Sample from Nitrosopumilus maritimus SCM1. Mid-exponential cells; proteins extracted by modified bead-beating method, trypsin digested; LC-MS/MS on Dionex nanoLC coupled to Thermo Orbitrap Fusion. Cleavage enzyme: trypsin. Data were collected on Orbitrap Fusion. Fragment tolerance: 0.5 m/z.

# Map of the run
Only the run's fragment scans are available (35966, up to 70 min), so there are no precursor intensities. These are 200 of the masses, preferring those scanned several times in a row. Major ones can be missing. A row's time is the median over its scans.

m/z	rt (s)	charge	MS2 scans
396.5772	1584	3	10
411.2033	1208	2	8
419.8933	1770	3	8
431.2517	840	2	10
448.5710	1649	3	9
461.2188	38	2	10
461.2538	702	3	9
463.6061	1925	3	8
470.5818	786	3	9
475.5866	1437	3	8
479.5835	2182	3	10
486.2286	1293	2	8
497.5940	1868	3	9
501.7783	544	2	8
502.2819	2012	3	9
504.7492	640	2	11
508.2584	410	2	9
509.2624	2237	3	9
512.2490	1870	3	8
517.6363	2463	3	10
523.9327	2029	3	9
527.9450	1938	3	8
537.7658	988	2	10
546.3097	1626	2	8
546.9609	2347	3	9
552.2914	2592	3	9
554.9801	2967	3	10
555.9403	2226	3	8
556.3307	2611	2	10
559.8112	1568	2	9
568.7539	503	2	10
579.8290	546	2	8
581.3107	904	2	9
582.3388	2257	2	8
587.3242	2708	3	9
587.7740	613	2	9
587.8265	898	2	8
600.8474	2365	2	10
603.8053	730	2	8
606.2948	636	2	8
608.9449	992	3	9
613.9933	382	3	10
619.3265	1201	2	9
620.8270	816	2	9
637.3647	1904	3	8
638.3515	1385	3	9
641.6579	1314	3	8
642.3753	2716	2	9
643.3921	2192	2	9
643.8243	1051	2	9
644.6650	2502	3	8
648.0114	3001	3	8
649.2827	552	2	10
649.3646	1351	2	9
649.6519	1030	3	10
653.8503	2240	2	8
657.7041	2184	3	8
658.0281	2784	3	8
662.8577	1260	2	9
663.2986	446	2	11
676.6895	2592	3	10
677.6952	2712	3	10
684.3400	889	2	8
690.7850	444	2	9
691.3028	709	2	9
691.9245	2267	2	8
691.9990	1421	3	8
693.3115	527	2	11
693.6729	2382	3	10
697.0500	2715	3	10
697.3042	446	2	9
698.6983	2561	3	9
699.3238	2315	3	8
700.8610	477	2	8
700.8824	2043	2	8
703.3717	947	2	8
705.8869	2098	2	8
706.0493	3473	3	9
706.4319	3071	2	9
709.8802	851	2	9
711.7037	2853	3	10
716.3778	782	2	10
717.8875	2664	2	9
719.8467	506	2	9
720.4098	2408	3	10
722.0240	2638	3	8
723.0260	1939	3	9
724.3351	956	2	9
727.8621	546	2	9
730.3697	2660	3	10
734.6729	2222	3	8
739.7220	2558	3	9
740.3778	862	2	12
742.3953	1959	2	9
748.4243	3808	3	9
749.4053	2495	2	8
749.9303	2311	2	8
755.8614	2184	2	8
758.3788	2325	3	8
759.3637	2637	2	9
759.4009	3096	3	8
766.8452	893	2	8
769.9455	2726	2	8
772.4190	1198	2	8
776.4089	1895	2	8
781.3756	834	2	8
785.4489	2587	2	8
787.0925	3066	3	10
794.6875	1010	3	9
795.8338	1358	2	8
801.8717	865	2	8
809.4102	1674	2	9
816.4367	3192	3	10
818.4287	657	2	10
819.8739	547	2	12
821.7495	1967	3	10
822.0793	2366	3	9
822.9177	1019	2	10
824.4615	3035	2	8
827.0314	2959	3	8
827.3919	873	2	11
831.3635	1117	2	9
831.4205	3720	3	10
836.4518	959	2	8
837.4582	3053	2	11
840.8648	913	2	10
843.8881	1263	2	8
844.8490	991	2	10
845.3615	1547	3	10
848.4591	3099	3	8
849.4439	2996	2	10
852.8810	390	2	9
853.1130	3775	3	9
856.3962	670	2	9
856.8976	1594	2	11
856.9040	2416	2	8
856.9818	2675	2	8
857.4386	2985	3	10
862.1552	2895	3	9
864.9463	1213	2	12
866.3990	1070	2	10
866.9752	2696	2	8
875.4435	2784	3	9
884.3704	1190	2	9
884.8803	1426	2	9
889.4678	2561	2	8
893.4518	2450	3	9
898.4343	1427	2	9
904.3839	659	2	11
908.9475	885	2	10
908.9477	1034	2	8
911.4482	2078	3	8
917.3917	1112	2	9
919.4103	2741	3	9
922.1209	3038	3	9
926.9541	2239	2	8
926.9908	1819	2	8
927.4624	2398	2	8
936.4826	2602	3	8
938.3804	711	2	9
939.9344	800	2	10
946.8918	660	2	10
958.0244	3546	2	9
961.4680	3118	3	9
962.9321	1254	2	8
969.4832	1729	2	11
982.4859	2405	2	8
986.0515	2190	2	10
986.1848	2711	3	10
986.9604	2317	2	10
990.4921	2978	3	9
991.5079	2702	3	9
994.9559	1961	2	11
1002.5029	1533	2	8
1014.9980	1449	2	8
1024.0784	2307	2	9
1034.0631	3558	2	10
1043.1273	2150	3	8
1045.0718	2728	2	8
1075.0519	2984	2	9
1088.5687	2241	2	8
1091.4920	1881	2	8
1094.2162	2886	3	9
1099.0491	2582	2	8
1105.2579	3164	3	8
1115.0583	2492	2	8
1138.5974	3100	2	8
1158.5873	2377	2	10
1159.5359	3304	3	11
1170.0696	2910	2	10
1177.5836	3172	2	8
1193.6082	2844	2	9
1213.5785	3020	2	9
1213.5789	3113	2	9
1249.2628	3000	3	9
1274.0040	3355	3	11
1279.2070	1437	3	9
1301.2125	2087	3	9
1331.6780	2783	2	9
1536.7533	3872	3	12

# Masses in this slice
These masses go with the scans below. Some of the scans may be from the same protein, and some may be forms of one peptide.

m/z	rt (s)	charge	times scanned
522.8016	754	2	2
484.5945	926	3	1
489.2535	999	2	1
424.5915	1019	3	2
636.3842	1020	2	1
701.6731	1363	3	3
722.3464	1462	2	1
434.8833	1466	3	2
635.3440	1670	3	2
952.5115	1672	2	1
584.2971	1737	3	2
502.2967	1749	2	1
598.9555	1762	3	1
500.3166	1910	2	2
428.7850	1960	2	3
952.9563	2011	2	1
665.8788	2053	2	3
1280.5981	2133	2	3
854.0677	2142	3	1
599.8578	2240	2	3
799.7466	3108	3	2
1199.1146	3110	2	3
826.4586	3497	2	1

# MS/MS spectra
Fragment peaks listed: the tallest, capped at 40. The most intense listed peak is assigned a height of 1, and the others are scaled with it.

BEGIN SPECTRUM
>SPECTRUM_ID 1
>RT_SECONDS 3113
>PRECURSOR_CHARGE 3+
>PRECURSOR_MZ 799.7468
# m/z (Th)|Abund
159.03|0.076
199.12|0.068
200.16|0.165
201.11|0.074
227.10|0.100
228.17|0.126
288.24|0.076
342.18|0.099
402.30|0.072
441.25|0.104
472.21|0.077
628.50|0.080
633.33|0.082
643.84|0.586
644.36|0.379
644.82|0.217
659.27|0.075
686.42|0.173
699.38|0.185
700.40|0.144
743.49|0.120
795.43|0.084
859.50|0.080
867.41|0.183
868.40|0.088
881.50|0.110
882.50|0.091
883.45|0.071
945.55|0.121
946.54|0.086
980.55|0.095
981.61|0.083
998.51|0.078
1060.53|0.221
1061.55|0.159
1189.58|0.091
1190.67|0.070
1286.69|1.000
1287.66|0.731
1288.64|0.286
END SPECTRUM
Peak identities: 288.24 (y2) | 402.30 (y3) | 628.50 (y5) | 743.49 (y6) | 945.55 (y8) | 1060.53 (y9) | 1189.58 (y10) | 1286.69 (y11) | 643.84 (y11++) | 228.17 (b2) | 472.21 (b4) | 699.38 (b6) | 998.51 (b9) | 795.43 (b7-NH3) | 881.50 (b8-H2O) | 980.55 (b9-H2O) | 200.16 (a2) | 946.54 (y8 M+1) | 1061.55 (y9 M+1) | 1287.66 (y11 M+1)
Proposed sequence: NIDENLISVIPEDSDDLLNLR
Certainty: high, 99%

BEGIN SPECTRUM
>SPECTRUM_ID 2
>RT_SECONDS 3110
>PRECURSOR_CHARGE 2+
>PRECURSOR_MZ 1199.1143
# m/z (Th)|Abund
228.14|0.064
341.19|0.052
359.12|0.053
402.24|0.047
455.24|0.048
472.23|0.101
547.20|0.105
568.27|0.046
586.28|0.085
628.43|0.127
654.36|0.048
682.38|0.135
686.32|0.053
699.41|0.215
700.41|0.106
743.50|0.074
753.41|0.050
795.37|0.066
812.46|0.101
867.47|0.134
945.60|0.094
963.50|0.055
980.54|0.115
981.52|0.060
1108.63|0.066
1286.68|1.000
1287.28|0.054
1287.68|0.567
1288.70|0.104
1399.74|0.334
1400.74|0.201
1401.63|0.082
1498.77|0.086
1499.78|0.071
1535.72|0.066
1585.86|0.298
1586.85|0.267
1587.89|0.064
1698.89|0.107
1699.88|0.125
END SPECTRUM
Same neutral mass as scan 1, in a different charge state and at about the same time. Recurring here: that scan's b2, b4, b6, y3, y5, y6, y8 and y11.
Peak identities: 402.24 (y3) | 628.43 (y5) | 743.50 (y6) | 945.60 (y8) | 1286.68 (y11) | 1399.74 (y12) | 1498.77 (y13) | 1585.86 (y14) | 1698.89 (y15) | 963.50 (y17++) | 228.14 (b2) | 472.23 (b4) | 586.28 (b5) | 699.41 (b6) | 812.46 (b7) | 455.24 (b4-NH3) | 568.27 (b5-H2O) | 682.38 (b6-NH3) | 795.37 (b7-NH3) | 980.54 (b9-H2O) | 1400.74 (y12 M+1) | 1499.78 (y13 M+1) | 1586.85 (y14 M+1) | 1699.88 (y15 M+1)
Proposed sequence: NIDENLISVIPEDSDDLLNLR
Certainty: high, 99%

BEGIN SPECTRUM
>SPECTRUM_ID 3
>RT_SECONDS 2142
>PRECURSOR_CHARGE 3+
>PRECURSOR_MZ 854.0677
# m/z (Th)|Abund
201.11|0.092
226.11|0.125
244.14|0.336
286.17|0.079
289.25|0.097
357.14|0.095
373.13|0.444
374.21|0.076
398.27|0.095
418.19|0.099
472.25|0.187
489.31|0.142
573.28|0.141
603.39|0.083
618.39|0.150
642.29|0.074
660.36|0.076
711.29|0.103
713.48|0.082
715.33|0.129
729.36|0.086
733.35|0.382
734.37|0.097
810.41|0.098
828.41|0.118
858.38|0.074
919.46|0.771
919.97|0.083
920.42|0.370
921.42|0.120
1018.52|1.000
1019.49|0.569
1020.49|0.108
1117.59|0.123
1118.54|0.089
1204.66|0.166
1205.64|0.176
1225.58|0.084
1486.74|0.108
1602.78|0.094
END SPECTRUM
Peak identities: 289.25 (y2) | 418.19 (y3) | 489.31 (y4) | 618.39 (y5) | 733.35 (y6) | 919.46 (y7) | 1018.52 (y8) | 1117.59 (y9) | 1204.66 (y10) | 1486.74 (y13) | 858.38 (y15++) | 244.14 (b2) | 373.13 (b3) | 472.25 (b4) | 573.28 (b5) | 660.36 (b6) | 226.11 (b2-H2O) | 642.29 (b6-H2O) | 729.36 (b7-H2O) | 828.41 (b8-H2O) | 713.48 (b14-H2O++) | 715.33 (y6-H2O or y12++) | 374.21 (b3 M+1) | 734.37 (y6 M+1) | 1019.49 (y8 M+1) | 1118.54 (y9 M+1)
Proposed sequence: DQEVTSSVIDGPQSVVWDEAENR
Certainty: high, 99%

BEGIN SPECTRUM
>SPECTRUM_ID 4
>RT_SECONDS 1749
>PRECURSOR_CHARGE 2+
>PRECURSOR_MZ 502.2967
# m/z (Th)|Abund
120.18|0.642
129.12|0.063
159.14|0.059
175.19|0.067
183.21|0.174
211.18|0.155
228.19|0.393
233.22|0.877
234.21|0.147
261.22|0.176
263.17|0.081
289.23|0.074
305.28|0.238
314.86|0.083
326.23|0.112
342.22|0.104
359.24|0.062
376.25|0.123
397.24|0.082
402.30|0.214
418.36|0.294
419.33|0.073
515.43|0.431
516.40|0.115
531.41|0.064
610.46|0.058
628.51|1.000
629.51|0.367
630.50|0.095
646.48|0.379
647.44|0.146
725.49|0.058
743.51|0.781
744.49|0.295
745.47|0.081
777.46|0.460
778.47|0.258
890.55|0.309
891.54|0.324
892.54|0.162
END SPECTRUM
Peak identities: 305.28 (y3) | 418.36 (y4) | 531.41 (y5) | 628.51 (y6) | 314.86 (y6++) | 743.51 (y7) | 890.55 (y8) | 261.22 (b2) | 376.25 (b3) | 129.12 (y1-H2O) | 610.46 (y6-H2O) | 725.49 (y7-H2O) | 359.24 (b3-NH3) | 233.22 (a2) | 120.18 (imm F) | 419.33 (y4 M+1) | 629.51 (y6 M+1) | 744.49 (y7 M+1)
Proposed sequence: LFDPIIGTK
Certainty: high, 99%

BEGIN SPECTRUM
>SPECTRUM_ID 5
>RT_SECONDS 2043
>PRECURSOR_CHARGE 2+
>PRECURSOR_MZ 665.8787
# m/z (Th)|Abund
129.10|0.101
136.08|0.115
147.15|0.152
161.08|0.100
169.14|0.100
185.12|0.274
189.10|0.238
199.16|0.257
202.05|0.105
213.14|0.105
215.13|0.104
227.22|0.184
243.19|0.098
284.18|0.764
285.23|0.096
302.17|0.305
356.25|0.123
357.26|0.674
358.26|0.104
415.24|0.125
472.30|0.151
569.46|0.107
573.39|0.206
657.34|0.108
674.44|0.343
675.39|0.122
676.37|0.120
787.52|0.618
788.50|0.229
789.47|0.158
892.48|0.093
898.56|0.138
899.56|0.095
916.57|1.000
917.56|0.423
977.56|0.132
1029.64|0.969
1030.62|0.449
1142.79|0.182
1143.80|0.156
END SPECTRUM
Peak identities: 147.15 (y1) | 357.26 (y3) | 472.30 (y4) | 573.39 (y5) | 674.44 (y6) | 787.52 (y7) | 916.57 (y8) | 1029.64 (y9) | 1142.79 (y10) | 189.10 (b2) | 302.17 (b3) | 415.24 (b4) | 129.10 (y1-H2O) | 243.19 (y2-NH3) | 898.56 (y8-H2O) | 284.18 (b3-H2O) | 161.08 (a2) | 358.26 (y3 M+1) | 675.39 (y6 M+1) | 788.50 (y7 M+1) | 917.56 (y8 M+1) | 1030.62 (y9 M+1) | 1143.80 (y10 M+1)
Proposed sequence: STIIELTTDPLK
Certainty: high, 99%

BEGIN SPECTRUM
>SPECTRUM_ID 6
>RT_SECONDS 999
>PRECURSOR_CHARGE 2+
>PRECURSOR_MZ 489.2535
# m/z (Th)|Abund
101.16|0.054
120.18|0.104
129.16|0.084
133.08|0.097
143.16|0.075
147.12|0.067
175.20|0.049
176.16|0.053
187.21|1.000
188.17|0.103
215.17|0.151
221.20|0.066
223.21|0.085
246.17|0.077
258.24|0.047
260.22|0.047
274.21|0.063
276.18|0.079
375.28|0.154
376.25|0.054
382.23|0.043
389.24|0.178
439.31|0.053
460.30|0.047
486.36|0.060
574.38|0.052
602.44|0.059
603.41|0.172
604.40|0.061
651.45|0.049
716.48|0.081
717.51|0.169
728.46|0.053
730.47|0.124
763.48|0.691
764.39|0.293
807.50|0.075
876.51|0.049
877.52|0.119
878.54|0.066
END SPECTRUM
Peak identities: 147.12 (y1) | 276.18 (y2) | 603.41 (y5) | 763.48 (y6) | 382.23 (y6++) | 876.51 (y7) | 215.17 (b2) | 129.16 (y1-H2O) | 258.24 (y2-H2O) | 187.21 (a2) | 460.30 (a4) | 375.28 (y3 or b3) | 604.40 (y5 M+1) | 764.39 (y6 M+1)
Proposed sequence: TLC[+57.0215]IDVEK
Certainty: high, 99%

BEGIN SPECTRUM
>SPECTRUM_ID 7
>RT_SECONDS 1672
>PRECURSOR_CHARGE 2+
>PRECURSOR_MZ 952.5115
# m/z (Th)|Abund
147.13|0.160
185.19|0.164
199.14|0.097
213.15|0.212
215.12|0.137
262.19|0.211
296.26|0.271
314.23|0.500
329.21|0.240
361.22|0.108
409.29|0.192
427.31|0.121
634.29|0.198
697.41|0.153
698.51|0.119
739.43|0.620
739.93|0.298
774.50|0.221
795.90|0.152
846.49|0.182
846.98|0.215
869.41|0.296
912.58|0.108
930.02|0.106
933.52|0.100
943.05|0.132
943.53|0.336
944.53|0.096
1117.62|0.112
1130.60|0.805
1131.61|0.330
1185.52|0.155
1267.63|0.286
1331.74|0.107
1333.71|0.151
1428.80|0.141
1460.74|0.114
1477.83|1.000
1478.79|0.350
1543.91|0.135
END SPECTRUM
Peak identities: 147.13 (y1) | 262.19 (y2) | 361.22 (y3) | 1130.60 (y10) | 1267.63 (y11) | 634.29 (y11++) | 1477.83 (y13) | 739.43 (y13++) | 795.90 (y14++) | 846.49 (y15++) | 213.15 (b2) | 314.23 (b3) | 427.31 (b4) | 774.50 (b7) | 1428.80 (b13) | 1543.91 (b14) | 1460.74 (y13-NH3) | 296.26 (b3-H2O) | 409.29 (b4-H2O) | 185.19 (a2) | 943.53 (precursor-H2O++) | 1131.61 (y10 M+1) | 1478.79 (y13 M+1)
Proposed sequence: IVTLPIHPNLSENDVDK
Certainty: high, 99%

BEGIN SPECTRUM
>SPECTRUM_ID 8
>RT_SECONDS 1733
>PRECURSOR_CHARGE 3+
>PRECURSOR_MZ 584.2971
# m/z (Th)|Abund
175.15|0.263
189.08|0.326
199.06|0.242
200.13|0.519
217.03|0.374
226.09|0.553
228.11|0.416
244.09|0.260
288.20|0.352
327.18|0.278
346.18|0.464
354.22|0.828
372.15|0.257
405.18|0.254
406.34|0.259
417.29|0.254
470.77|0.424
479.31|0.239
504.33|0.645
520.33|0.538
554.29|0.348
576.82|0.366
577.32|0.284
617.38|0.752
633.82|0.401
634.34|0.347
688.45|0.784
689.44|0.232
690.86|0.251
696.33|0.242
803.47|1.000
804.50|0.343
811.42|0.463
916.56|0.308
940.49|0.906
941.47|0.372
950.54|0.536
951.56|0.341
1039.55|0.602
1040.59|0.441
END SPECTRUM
Peak identities: 346.18 (y4) | 417.29 (y5) | 554.29 (y6) | 696.33 (y8) | 406.34 (y9++) | 1039.55 (y11) | 520.33 (y11++) | 576.82 (y12++) | 633.82 (y13++) | 690.86 (y14++) | 244.09 (b2) | 372.15 (b3) | 200.13 (y2-H2O) | 226.09 (b2-H2O) | 470.77 (y10++ or b8++) | 940.49 (y10 or b8) | 1040.59 (y11 M+1)
Proposed sequence: ENQINLVEDAAHAAGAK
Certainty: high, 99%

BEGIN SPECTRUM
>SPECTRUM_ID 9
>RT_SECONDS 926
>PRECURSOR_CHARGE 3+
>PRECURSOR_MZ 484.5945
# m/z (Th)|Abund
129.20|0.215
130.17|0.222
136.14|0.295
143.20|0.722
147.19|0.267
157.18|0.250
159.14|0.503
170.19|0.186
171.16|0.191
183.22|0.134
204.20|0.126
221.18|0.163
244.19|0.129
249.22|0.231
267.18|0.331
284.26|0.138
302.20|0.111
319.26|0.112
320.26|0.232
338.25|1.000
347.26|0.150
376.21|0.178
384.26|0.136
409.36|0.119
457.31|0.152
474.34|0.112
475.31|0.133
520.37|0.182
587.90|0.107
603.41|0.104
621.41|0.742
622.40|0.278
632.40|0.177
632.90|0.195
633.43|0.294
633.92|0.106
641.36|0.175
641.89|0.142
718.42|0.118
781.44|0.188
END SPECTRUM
Peak identities: 147.19 (y1) | 284.26 (y2) | 520.37 (y9++) | 641.36 (y11++) | 171.16 (b2) | 129.20 (y1-H2O) | 130.17 (y1-NH3) | 267.18 (y2-NH3) | 143.20 (a2) | 136.14 (imm Y)
Proposed sequence: GIEIGTHYSPIHK
Certainty: fairly high, 90%

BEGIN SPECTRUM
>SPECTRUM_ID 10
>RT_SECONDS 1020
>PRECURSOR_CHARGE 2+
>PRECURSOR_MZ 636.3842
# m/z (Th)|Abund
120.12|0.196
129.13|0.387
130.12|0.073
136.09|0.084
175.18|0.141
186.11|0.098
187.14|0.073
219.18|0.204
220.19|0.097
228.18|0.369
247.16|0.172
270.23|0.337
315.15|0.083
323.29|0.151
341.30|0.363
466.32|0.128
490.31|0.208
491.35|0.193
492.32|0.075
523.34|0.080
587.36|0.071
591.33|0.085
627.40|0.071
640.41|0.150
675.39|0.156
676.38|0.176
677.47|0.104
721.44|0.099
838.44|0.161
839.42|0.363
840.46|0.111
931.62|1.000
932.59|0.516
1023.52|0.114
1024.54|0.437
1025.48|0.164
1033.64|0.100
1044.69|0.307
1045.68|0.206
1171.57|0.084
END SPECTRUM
Peak identities: 491.35 (y5) | 721.44 (y7) | 931.62 (y9) | 466.32 (y9++) | 1044.69 (y10) | 228.18 (b2) | 341.30 (b3) | 129.13 (y1-H2O) | 323.29 (b3-H2O) | 627.40 (precursor-H2O++) | 492.32 (y5 M+1) | 932.59 (y9 M+1) | 1045.68 (y10 M+1)
Proposed sequence: VKLPITESVASK
Certainty: fairly high, 90%

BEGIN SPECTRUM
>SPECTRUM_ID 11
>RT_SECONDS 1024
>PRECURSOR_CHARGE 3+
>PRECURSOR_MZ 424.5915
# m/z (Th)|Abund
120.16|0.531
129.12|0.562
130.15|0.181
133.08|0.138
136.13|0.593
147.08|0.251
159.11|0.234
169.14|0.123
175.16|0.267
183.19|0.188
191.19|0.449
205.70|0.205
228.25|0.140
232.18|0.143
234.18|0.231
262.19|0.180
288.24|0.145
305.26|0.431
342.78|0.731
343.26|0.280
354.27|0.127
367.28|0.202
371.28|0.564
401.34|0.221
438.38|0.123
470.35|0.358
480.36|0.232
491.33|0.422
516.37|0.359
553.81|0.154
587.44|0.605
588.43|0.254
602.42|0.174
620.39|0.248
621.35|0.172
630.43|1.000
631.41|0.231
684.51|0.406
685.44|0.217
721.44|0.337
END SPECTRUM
The same neutral mass as scan 10, at another charge and at about the same time. The peaks in common include that scan's b2, y5 and y7.
Peak identities: 147.08 (y1) | 234.18 (y2) | 305.26 (y3) | 491.33 (y5) | 620.39 (y6) | 721.44 (y7) | 228.25 (b2) | 438.38 (b4) | 129.12 (y1-H2O) | 288.24 (y3-NH3)
Proposed sequence: VKLPITESVASK
Certainty: high, 99%

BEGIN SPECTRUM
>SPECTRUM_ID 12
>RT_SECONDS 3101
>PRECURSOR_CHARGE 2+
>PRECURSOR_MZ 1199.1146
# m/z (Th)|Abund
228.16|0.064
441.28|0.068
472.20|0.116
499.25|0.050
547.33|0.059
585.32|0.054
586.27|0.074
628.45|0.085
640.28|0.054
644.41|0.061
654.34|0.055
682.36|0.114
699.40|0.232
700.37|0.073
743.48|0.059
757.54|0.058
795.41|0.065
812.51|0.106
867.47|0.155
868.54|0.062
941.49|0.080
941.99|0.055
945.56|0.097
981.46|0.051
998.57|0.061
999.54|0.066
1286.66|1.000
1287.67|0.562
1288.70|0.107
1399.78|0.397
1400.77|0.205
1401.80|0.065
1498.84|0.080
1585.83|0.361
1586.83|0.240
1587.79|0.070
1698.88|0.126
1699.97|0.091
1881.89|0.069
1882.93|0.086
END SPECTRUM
Same precursor as scan 2 and at about the same time. The peaks in common include scan 2's y5, y6, y8, y11, y12, y13, y14 and y15.
Peak identities: 628.45 (y5) | 743.48 (y6) | 945.56 (y8) | 1286.66 (y11) | 1399.78 (y12) | 1498.84 (y13) | 1585.83 (y14) | 1698.88 (y15) | 228.16 (b2) | 472.20 (b4) | 586.27 (b5) | 699.40 (b6) | 812.51 (b7) | 998.57 (b9) | 1882.93 (b17) | 682.36 (b6-NH3) | 795.41 (b7-NH3) | 981.46 (b9-NH3) | 1287.67 (y11 M+1) | 1400.77 (y12 M+1) | 1586.83 (y14 M+1) | 1699.97 (y15 M+1)
Proposed sequence: NIDENLISVIPEDSDDLLNLR
Certainty: high, 99%

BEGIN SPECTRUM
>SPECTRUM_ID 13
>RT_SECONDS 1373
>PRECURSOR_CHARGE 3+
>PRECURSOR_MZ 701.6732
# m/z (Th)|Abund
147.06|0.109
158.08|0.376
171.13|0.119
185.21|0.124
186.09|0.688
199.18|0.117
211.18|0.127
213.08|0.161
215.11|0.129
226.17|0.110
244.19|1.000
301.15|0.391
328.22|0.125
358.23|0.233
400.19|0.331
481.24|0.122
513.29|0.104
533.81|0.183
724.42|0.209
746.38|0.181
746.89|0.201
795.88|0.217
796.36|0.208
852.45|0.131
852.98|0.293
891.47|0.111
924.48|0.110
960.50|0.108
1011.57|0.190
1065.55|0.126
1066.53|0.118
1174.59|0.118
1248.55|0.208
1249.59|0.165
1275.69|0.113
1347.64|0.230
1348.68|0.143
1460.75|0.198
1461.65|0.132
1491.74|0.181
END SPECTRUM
Peak identities: 147.06 (y1) | 244.19 (y2) | 724.42 (y6) | 924.48 (y8) | 1011.57 (y9) | 1174.59 (y10) | 1275.69 (y11) | 1491.74 (y13) | 746.38 (y13++) | 795.88 (y14++) | 852.45 (y15++) | 186.09 (b2) | 301.15 (b3) | 400.19 (b4) | 513.29 (b5) | 226.17 (y2-H2O) | 158.08 (a2)
Proposed sequence: NADVIVTDTYSSIHNNDPK
Certainty: high, 99%

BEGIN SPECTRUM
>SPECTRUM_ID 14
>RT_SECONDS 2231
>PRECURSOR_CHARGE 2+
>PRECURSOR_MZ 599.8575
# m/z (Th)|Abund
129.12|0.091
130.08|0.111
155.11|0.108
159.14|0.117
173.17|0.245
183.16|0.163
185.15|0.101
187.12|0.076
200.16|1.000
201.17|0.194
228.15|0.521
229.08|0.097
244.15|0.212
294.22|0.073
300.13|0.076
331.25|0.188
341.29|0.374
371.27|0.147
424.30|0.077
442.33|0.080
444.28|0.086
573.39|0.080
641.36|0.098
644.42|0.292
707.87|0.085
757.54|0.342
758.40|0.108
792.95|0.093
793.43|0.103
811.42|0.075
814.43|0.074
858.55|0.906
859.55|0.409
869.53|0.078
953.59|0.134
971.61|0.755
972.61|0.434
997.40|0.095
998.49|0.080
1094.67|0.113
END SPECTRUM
Peak identities: 244.15 (y2) | 331.25 (y3) | 444.28 (y4) | 573.39 (y5) | 644.42 (y6) | 757.54 (y7) | 858.55 (y8) | 971.61 (y9) | 228.15 (b2) | 341.29 (b3) | 442.33 (b4) | 129.12 (y1-H2O) | 130.08 (y1-NH3) | 953.59 (y9-H2O) | 424.30 (b4-H2O) | 200.16 (a2) | 758.40 (y7 M+1) | 859.55 (y8 M+1) | 972.61 (y9 M+1)
Proposed sequence: NLLTLAELSPK
Certainty: high, 99%

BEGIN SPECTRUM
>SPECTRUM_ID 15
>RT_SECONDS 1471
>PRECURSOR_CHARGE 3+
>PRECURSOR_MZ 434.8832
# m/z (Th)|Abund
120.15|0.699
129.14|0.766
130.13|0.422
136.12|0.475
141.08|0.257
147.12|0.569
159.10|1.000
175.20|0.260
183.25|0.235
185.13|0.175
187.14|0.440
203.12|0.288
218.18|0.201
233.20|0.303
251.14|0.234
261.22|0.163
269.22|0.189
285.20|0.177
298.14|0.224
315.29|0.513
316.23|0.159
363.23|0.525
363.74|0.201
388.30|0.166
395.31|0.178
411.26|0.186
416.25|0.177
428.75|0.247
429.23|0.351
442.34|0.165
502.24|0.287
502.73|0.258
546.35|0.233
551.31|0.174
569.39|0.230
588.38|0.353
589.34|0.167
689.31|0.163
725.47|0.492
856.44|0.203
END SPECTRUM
Peak identities: 147.12 (y1) | 218.18 (y2) | 315.29 (y3) | 588.38 (y5) | 725.47 (y6) | 363.23 (y6++) | 856.44 (y7) | 428.75 (y7++) | 502.24 (y8++) | 187.14 (b2) | 129.14 (y1-H2O) | 411.26 (y4-NH3) | 159.10 (a2) | 120.15 (imm F) | 589.34 (y5 M+1)
Proposed sequence: DAIFMHC[+57.0215]LPAK
Certainty: high, 99%

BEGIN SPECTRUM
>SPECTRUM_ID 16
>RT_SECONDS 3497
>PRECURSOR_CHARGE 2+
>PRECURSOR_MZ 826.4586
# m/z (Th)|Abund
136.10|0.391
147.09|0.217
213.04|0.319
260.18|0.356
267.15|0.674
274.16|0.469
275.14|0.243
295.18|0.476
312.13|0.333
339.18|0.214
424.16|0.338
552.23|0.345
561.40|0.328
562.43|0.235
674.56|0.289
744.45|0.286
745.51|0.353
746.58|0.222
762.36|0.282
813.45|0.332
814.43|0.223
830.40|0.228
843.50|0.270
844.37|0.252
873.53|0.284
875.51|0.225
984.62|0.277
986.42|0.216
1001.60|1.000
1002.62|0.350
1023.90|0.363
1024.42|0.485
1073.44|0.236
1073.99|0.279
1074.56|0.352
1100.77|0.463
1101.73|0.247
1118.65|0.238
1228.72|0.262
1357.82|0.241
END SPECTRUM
Peak identities: 147.09 (y1) | 260.18 (y2) | 561.40 (y5) | 674.56 (y6) | 745.51 (y7) | 873.53 (y8) | 1001.60 (y9) | 1100.77 (y10) | 1228.72 (y11) | 1357.82 (y12) | 295.18 (b2) | 424.16 (b3) | 552.23 (b4) | 984.62 (y9-NH3) | 762.36 (b6-NH3) | 1073.44 (b9-H2O) | 1074.56 (b9-NH3) | 267.15 (a2) | 746.58 (y7 M+1) | 1002.62 (y9 M+1) | 1101.73 (y10 M+1)
Proposed sequence: FFEQVQQAISTILK
Certainty: high, 99%

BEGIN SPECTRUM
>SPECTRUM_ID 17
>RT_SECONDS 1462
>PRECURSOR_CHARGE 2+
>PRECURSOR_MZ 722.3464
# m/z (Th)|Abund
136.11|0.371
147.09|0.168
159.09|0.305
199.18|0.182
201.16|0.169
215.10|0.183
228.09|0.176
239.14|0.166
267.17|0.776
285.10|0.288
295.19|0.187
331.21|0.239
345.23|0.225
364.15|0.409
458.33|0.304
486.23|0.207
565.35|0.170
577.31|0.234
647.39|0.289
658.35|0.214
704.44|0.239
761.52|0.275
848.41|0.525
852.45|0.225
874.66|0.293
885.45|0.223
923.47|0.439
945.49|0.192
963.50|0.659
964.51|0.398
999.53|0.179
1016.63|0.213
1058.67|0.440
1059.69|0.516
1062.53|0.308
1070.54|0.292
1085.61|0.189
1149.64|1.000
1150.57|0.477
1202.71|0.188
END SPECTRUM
Peak identities: 345.23 (y3) | 458.33 (y4) | 761.52 (y7) | 848.41 (y8) | 963.50 (y9) | 1062.53 (y10) | 1149.64 (y11) | 295.19 (b2) | 945.49 (y9-H2O) | 364.15 (b3-H2O) | 267.17 (a2) | 136.11 (imm Y) | 964.51 (y9 M+1) | 1150.57 (y11 M+1)
Proposed sequence: MYSVDSSTDIGLR
Certainty: high, 99%

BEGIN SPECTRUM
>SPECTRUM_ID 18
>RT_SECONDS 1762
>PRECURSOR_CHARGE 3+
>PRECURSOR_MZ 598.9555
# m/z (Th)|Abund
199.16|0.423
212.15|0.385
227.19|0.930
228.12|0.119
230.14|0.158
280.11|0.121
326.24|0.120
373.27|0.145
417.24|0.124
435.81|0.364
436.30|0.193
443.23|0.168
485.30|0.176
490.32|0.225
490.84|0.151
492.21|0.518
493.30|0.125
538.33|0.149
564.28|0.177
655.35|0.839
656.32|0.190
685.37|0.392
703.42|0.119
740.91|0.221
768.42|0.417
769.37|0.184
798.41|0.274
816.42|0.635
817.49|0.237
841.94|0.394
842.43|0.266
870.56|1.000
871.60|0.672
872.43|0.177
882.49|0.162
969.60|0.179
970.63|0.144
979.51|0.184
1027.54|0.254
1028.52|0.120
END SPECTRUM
Peak identities: 492.21 (y6) | 655.35 (y7) | 768.42 (y8) | 882.49 (y9) | 979.51 (y10) | 490.32 (y10++) | 538.33 (b5) | 685.37 (b6) | 816.42 (b7) | 1027.54 (b9) | 798.41 (b7-H2O) | 493.30 (y6 M+1) | 656.32 (y7 M+1) | 769.37 (y8 M+1) | 817.49 (b7 M+1) | 1028.52 (b9 M+1)
Proposed sequence: GTHLEFMPNIYSGSGGK
Certainty: fairly high, 90%

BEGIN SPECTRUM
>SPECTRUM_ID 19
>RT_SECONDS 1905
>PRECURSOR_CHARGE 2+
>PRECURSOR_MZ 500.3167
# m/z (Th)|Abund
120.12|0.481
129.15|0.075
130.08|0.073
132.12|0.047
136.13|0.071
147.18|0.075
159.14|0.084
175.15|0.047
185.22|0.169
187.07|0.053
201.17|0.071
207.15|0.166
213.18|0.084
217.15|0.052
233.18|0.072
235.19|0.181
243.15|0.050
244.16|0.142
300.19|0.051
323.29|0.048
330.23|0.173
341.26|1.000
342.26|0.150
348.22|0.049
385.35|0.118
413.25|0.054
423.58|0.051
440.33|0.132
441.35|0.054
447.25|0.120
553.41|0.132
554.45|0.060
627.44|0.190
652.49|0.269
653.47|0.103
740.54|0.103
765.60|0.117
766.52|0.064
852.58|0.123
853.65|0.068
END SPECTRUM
Peak identities: 147.18 (y1) | 244.16 (y2) | 341.26 (y3) | 440.33 (y4) | 553.41 (y5) | 652.49 (y6) | 765.60 (y7) | 852.58 (y8) | 235.19 (b2) | 348.22 (b3) | 447.25 (b4) | 129.15 (y1-H2O) | 323.29 (y3-H2O) | 217.15 (b2-H2O) | 330.23 (b3-H2O) | 207.15 (a2) | 441.35 (y4 M+1) | 554.45 (y5 M+1) | 653.47 (y6 M+1) | 766.52 (y7 M+1)
Proposed sequence: FSIVIVPPK
Certainty: high, 99%

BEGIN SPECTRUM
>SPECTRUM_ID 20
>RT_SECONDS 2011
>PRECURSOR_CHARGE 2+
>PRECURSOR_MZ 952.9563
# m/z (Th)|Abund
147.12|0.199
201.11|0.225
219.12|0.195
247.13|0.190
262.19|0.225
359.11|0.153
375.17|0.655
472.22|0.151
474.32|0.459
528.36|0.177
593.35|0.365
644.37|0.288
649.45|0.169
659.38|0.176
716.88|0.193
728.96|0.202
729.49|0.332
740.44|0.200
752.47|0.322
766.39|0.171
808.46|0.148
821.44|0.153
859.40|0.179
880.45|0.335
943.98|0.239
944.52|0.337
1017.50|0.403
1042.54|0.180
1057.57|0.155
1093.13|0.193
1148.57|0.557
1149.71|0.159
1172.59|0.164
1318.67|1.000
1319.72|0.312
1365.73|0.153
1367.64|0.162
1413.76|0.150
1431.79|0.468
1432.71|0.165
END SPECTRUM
Peak identities: 147.12 (y1) | 262.19 (y2) | 752.47 (y7) | 880.45 (y8) | 1017.50 (y9) | 1148.57 (y10) | 1318.67 (y12) | 1431.79 (y13) | 247.13 (b2) | 375.17 (b3) | 474.32 (b4) | 644.37 (b6) | 1413.76 (y13-H2O) | 740.44 (b7-NH3) | 219.12 (a2) | 729.49 (a7) | 943.98 (precursor-H2O++) | 1149.71 (y10 M+1) | 1319.72 (y12 M+1) | 1432.71 (y13 M+1)
Proposed sequence: DMQVLGIMHQGANTFDK
Certainty: high, 99%

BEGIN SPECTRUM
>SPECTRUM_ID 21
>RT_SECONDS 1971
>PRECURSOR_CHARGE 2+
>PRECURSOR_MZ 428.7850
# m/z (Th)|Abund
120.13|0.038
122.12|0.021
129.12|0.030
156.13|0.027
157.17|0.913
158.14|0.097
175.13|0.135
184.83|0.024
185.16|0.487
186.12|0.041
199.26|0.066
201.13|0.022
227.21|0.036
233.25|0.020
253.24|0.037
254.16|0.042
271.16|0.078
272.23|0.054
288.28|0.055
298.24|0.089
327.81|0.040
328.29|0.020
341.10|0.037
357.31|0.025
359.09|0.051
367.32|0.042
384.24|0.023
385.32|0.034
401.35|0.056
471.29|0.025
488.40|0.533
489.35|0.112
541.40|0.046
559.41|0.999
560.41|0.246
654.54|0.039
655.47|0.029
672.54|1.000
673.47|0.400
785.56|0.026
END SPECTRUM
Peak identities: 175.13 (y1) | 288.28 (y2) | 401.35 (y3) | 488.40 (y4) | 559.41 (y5) | 672.54 (y6) | 785.56 (y7) | 185.16 (b2) | 298.24 (b3) | 471.29 (y4-NH3) | 157.17 (a2 or y1-H2O) | 489.35 (y4 M+1) | 560.41 (y5 M+1) | 673.47 (y6 M+1)
Proposed sequence: ALLASLIR
Certainty: high, 99%

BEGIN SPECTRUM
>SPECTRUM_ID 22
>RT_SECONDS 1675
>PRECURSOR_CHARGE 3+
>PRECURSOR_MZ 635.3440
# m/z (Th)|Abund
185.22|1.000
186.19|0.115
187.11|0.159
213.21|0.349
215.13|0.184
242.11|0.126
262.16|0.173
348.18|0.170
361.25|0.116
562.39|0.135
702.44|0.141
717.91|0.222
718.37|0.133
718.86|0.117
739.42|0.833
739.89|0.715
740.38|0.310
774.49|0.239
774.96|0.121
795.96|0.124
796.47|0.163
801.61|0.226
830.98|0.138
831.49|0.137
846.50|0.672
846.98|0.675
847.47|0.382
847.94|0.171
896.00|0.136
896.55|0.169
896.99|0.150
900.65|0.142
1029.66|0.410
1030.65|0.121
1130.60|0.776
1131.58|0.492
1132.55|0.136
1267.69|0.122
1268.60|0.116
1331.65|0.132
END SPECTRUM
Same neutral mass as scan 7, at another charge and at about the same time. Shared peaks include scan 7's b7, y2, y3, y10, y11, y13++, y14++ and y15++.
Peak identities: 262.16 (y2) | 361.25 (y3) | 1130.60 (y10) | 1267.69 (y11) | 739.42 (y13++) | 795.96 (y14++) | 846.50 (y15++) | 896.00 (y16++) | 213.21 (b2) | 774.49 (b7) | 702.44 (y6-NH3) | 185.22 (a2) | 1131.58 (y10 M+1) | 1268.60 (y11 M+1)
Proposed sequence: IVTLPIHPNLSENDVDK
Certainty: high, 99%

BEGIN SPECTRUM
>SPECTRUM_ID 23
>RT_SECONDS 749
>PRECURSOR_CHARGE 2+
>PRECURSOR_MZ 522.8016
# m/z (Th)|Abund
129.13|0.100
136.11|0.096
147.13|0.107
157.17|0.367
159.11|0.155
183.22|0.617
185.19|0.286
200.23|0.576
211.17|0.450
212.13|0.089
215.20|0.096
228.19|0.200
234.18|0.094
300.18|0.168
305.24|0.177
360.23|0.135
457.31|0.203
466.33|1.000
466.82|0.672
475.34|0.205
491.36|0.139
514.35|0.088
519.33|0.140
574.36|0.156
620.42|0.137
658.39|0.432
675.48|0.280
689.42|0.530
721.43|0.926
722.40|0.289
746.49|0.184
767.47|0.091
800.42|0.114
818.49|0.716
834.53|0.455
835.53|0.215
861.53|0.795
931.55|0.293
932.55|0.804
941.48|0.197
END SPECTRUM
Compared with scan 11, the neutral mass is about 227.16 Da lighter. Recurring here: that scan's y1, y2, y3, y5, y6 and y7. Moved by the same mass: that scan's b4 to 211.17 (b2 here).
Peak identities: 147.13 (y1) | 234.18 (y2) | 305.24 (y3) | 491.36 (y5) | 620.42 (y6) | 721.43 (y7) | 834.53 (y8) | 931.55 (y9) | 466.33 (y9++) | 211.17 (b2) | 129.13 (y1-H2O) | 457.31 (y9-H2O++) | 183.22 (a2) | 722.40 (y7 M+1) | 835.53 (y8 M+1)
Proposed sequence: LPITESVASK
Certainty: high, 99%

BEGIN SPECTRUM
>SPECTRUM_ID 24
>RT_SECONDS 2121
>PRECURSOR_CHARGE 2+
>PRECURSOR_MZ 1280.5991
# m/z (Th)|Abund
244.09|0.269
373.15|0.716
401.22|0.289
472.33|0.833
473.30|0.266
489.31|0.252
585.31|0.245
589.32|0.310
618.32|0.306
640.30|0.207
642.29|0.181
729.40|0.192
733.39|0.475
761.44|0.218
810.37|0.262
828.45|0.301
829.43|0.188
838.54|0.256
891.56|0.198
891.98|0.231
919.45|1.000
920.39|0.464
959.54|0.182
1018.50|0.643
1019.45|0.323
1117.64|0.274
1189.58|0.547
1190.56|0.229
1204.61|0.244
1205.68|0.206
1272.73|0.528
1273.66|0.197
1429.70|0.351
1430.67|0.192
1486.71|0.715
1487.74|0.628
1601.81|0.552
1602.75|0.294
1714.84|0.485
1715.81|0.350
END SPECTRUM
The same neutral mass as scan 3, in a different charge state and at about the same time. Shared peaks include scan 3's y4, y5, y6, y7, y8, y9, y10 and y13.
Peak identities: 489.31 (y4) | 618.32 (y5) | 733.39 (y6) | 919.45 (y7) | 1018.50 (y8) | 1117.64 (y9) | 1204.61 (y10) | 1429.70 (y12) | 1486.71 (y13) | 1601.81 (y14) | 1714.84 (y15) | 244.09 (b2) | 373.15 (b3) | 472.33 (b4) | 959.54 (b9) | 401.22 (y3-NH3) | 642.29 (b6-H2O) | 729.40 (b7-H2O) | 828.45 (b8-H2O) | 473.30 (b4 M+1) | 920.39 (y7 M+1) | 1019.45 (y8 M+1) | 1205.68 (y10 M+1) | 1430.67 (y12 M+1) | 1487.74 (y13 M+1) | 1602.75 (y14 M+1) | 1715.81 (y15 M+1)
Proposed sequence: DQEVTSSVIDGPQSVVWDEAENR
Certainty: high, 99%

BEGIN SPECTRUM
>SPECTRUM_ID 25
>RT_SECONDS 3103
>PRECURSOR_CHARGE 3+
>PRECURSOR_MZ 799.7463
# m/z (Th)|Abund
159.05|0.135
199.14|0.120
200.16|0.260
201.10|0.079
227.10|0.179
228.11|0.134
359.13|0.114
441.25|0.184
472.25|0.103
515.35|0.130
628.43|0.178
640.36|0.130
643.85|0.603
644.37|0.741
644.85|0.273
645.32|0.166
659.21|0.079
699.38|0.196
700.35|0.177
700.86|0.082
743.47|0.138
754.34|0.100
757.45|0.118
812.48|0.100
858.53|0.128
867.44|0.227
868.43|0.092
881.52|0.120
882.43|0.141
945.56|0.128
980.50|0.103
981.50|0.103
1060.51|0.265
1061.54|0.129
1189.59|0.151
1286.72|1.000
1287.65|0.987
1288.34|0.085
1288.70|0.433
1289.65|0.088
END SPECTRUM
Same precursor as scan 1 and at about the same time. Recurring here: scan 1's b6, y5, y6, y8, y9, y10, y11 and y11++.
Peak identities: 515.35 (y4) | 628.43 (y5) | 743.47 (y6) | 858.53 (y7) | 945.56 (y8) | 1060.51 (y9) | 1189.59 (y10) | 1286.72 (y11) | 643.85 (y11++) | 472.25 (b4) | 699.38 (b6) | 812.48 (b7) | 881.52 (b8-H2O) | 882.43 (b8-NH3) | 980.50 (b9-H2O) | 981.50 (b9-NH3) | 200.16 (a2) | 1061.54 (y9 M+1) | 1287.65 (y11 M+1)
Proposed sequence: NIDENLISVIPEDSDDLLNLR
Certainty: high, 99%

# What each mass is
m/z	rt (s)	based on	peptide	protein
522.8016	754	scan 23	LPITESVASK	Glutamine--scyllo-inositol transaminase (A9A1R1)
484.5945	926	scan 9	GIEIGTHYSPIHK	Glutamine--scyllo-inositol transaminase (A9A1R1)
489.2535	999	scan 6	TLC[+57.0215]IDVEK	Glutamine--scyllo-inositol transaminase (A9A1R1)
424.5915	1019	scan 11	VKLPITESVASK	Glutamine--scyllo-inositol transaminase (A9A1R1)
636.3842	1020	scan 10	VKLPITESVASK	Glutamine--scyllo-inositol transaminase (A9A1R1)
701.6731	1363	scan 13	NADVIVTDTYSSIHNNDPK	Ornithine carbamoyltransferase (A9A594)
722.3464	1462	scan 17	MYSVDSSTDIGLR	pelA
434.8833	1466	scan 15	DAIFMHC[+57.0215]LPAK	Ornithine carbamoyltransferase (A9A594)
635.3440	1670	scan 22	IVTLPIHPNLSENDVDK	Glutamine--scyllo-inositol transaminase (A9A1R1)
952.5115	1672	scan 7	IVTLPIHPNLSENDVDK	Glutamine--scyllo-inositol transaminase (A9A1R1)
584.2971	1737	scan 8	ENQINLVEDAAHAAGAK	Glutamine--scyllo-inositol transaminase (A9A1R1)
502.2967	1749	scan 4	LFDPIIGTK	Glutamine--scyllo-inositol transaminase (A9A1R1)
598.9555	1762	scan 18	GTHLEFMPNIYSGSGGK	pelA
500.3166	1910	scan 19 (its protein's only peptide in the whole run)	FSIVIVPPK	Transcriptional regulator, ArsR family (A9A182) (rests on one peptide)
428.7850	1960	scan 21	ALLASLIR	Ornithine carbamoyltransferase (A9A594)
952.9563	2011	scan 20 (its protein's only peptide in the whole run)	DMQVLGIMHQGANTFDK	ArnR1-like winged helix-turn-helix domain-containing protein (A9A5K9) (rests on one peptide)
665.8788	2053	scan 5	STIIELTTDPLK	Ornithine carbamoyltransferase (A9A594)
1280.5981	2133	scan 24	DQEVTSSVIDGPQSVVWDEAENR	Ornithine carbamoyltransferase (A9A594)
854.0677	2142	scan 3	DQEVTSSVIDGPQSVVWDEAENR	Ornithine carbamoyltransferase (A9A594)
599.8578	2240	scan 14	NLLTLAELSPK	Ornithine carbamoyltransferase (A9A594)
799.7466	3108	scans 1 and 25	NIDENLISVIPEDSDDLLNLR	pelA
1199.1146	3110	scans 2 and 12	NIDENLISVIPEDSDDLLNLR	pelA
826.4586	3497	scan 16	FFEQVQQAISTILK	pelA

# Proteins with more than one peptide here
- Scans 1, 2, 12, 16, 17, 18 and 25: 4 peptides of Protein pelota homolog (pelA, A9A148). These scans cover residues 5-25, 148-164, 175-188 and 320-332 of its 349 residues.
- Scans 3, 5, 13, 14, 15, 21 and 24: 6 peptides of Ornithine carbamoyltransferase (Nmar_0397, A9A594). These scans cover residues 7-17, 201-212, 216-234, 256-266, 268-290 and 296-303 of its 304 residues.
- Scans 4, 6, 7, 8, 9, 10, 11, 22 and 23: 7 peptides of Glutamine--scyllo-inositol transaminase (Nmar_0132, A9A1R1). These scans cover residues 7-15, 108-115, 148-164, 304-316 and 324-352 of its 362 residues.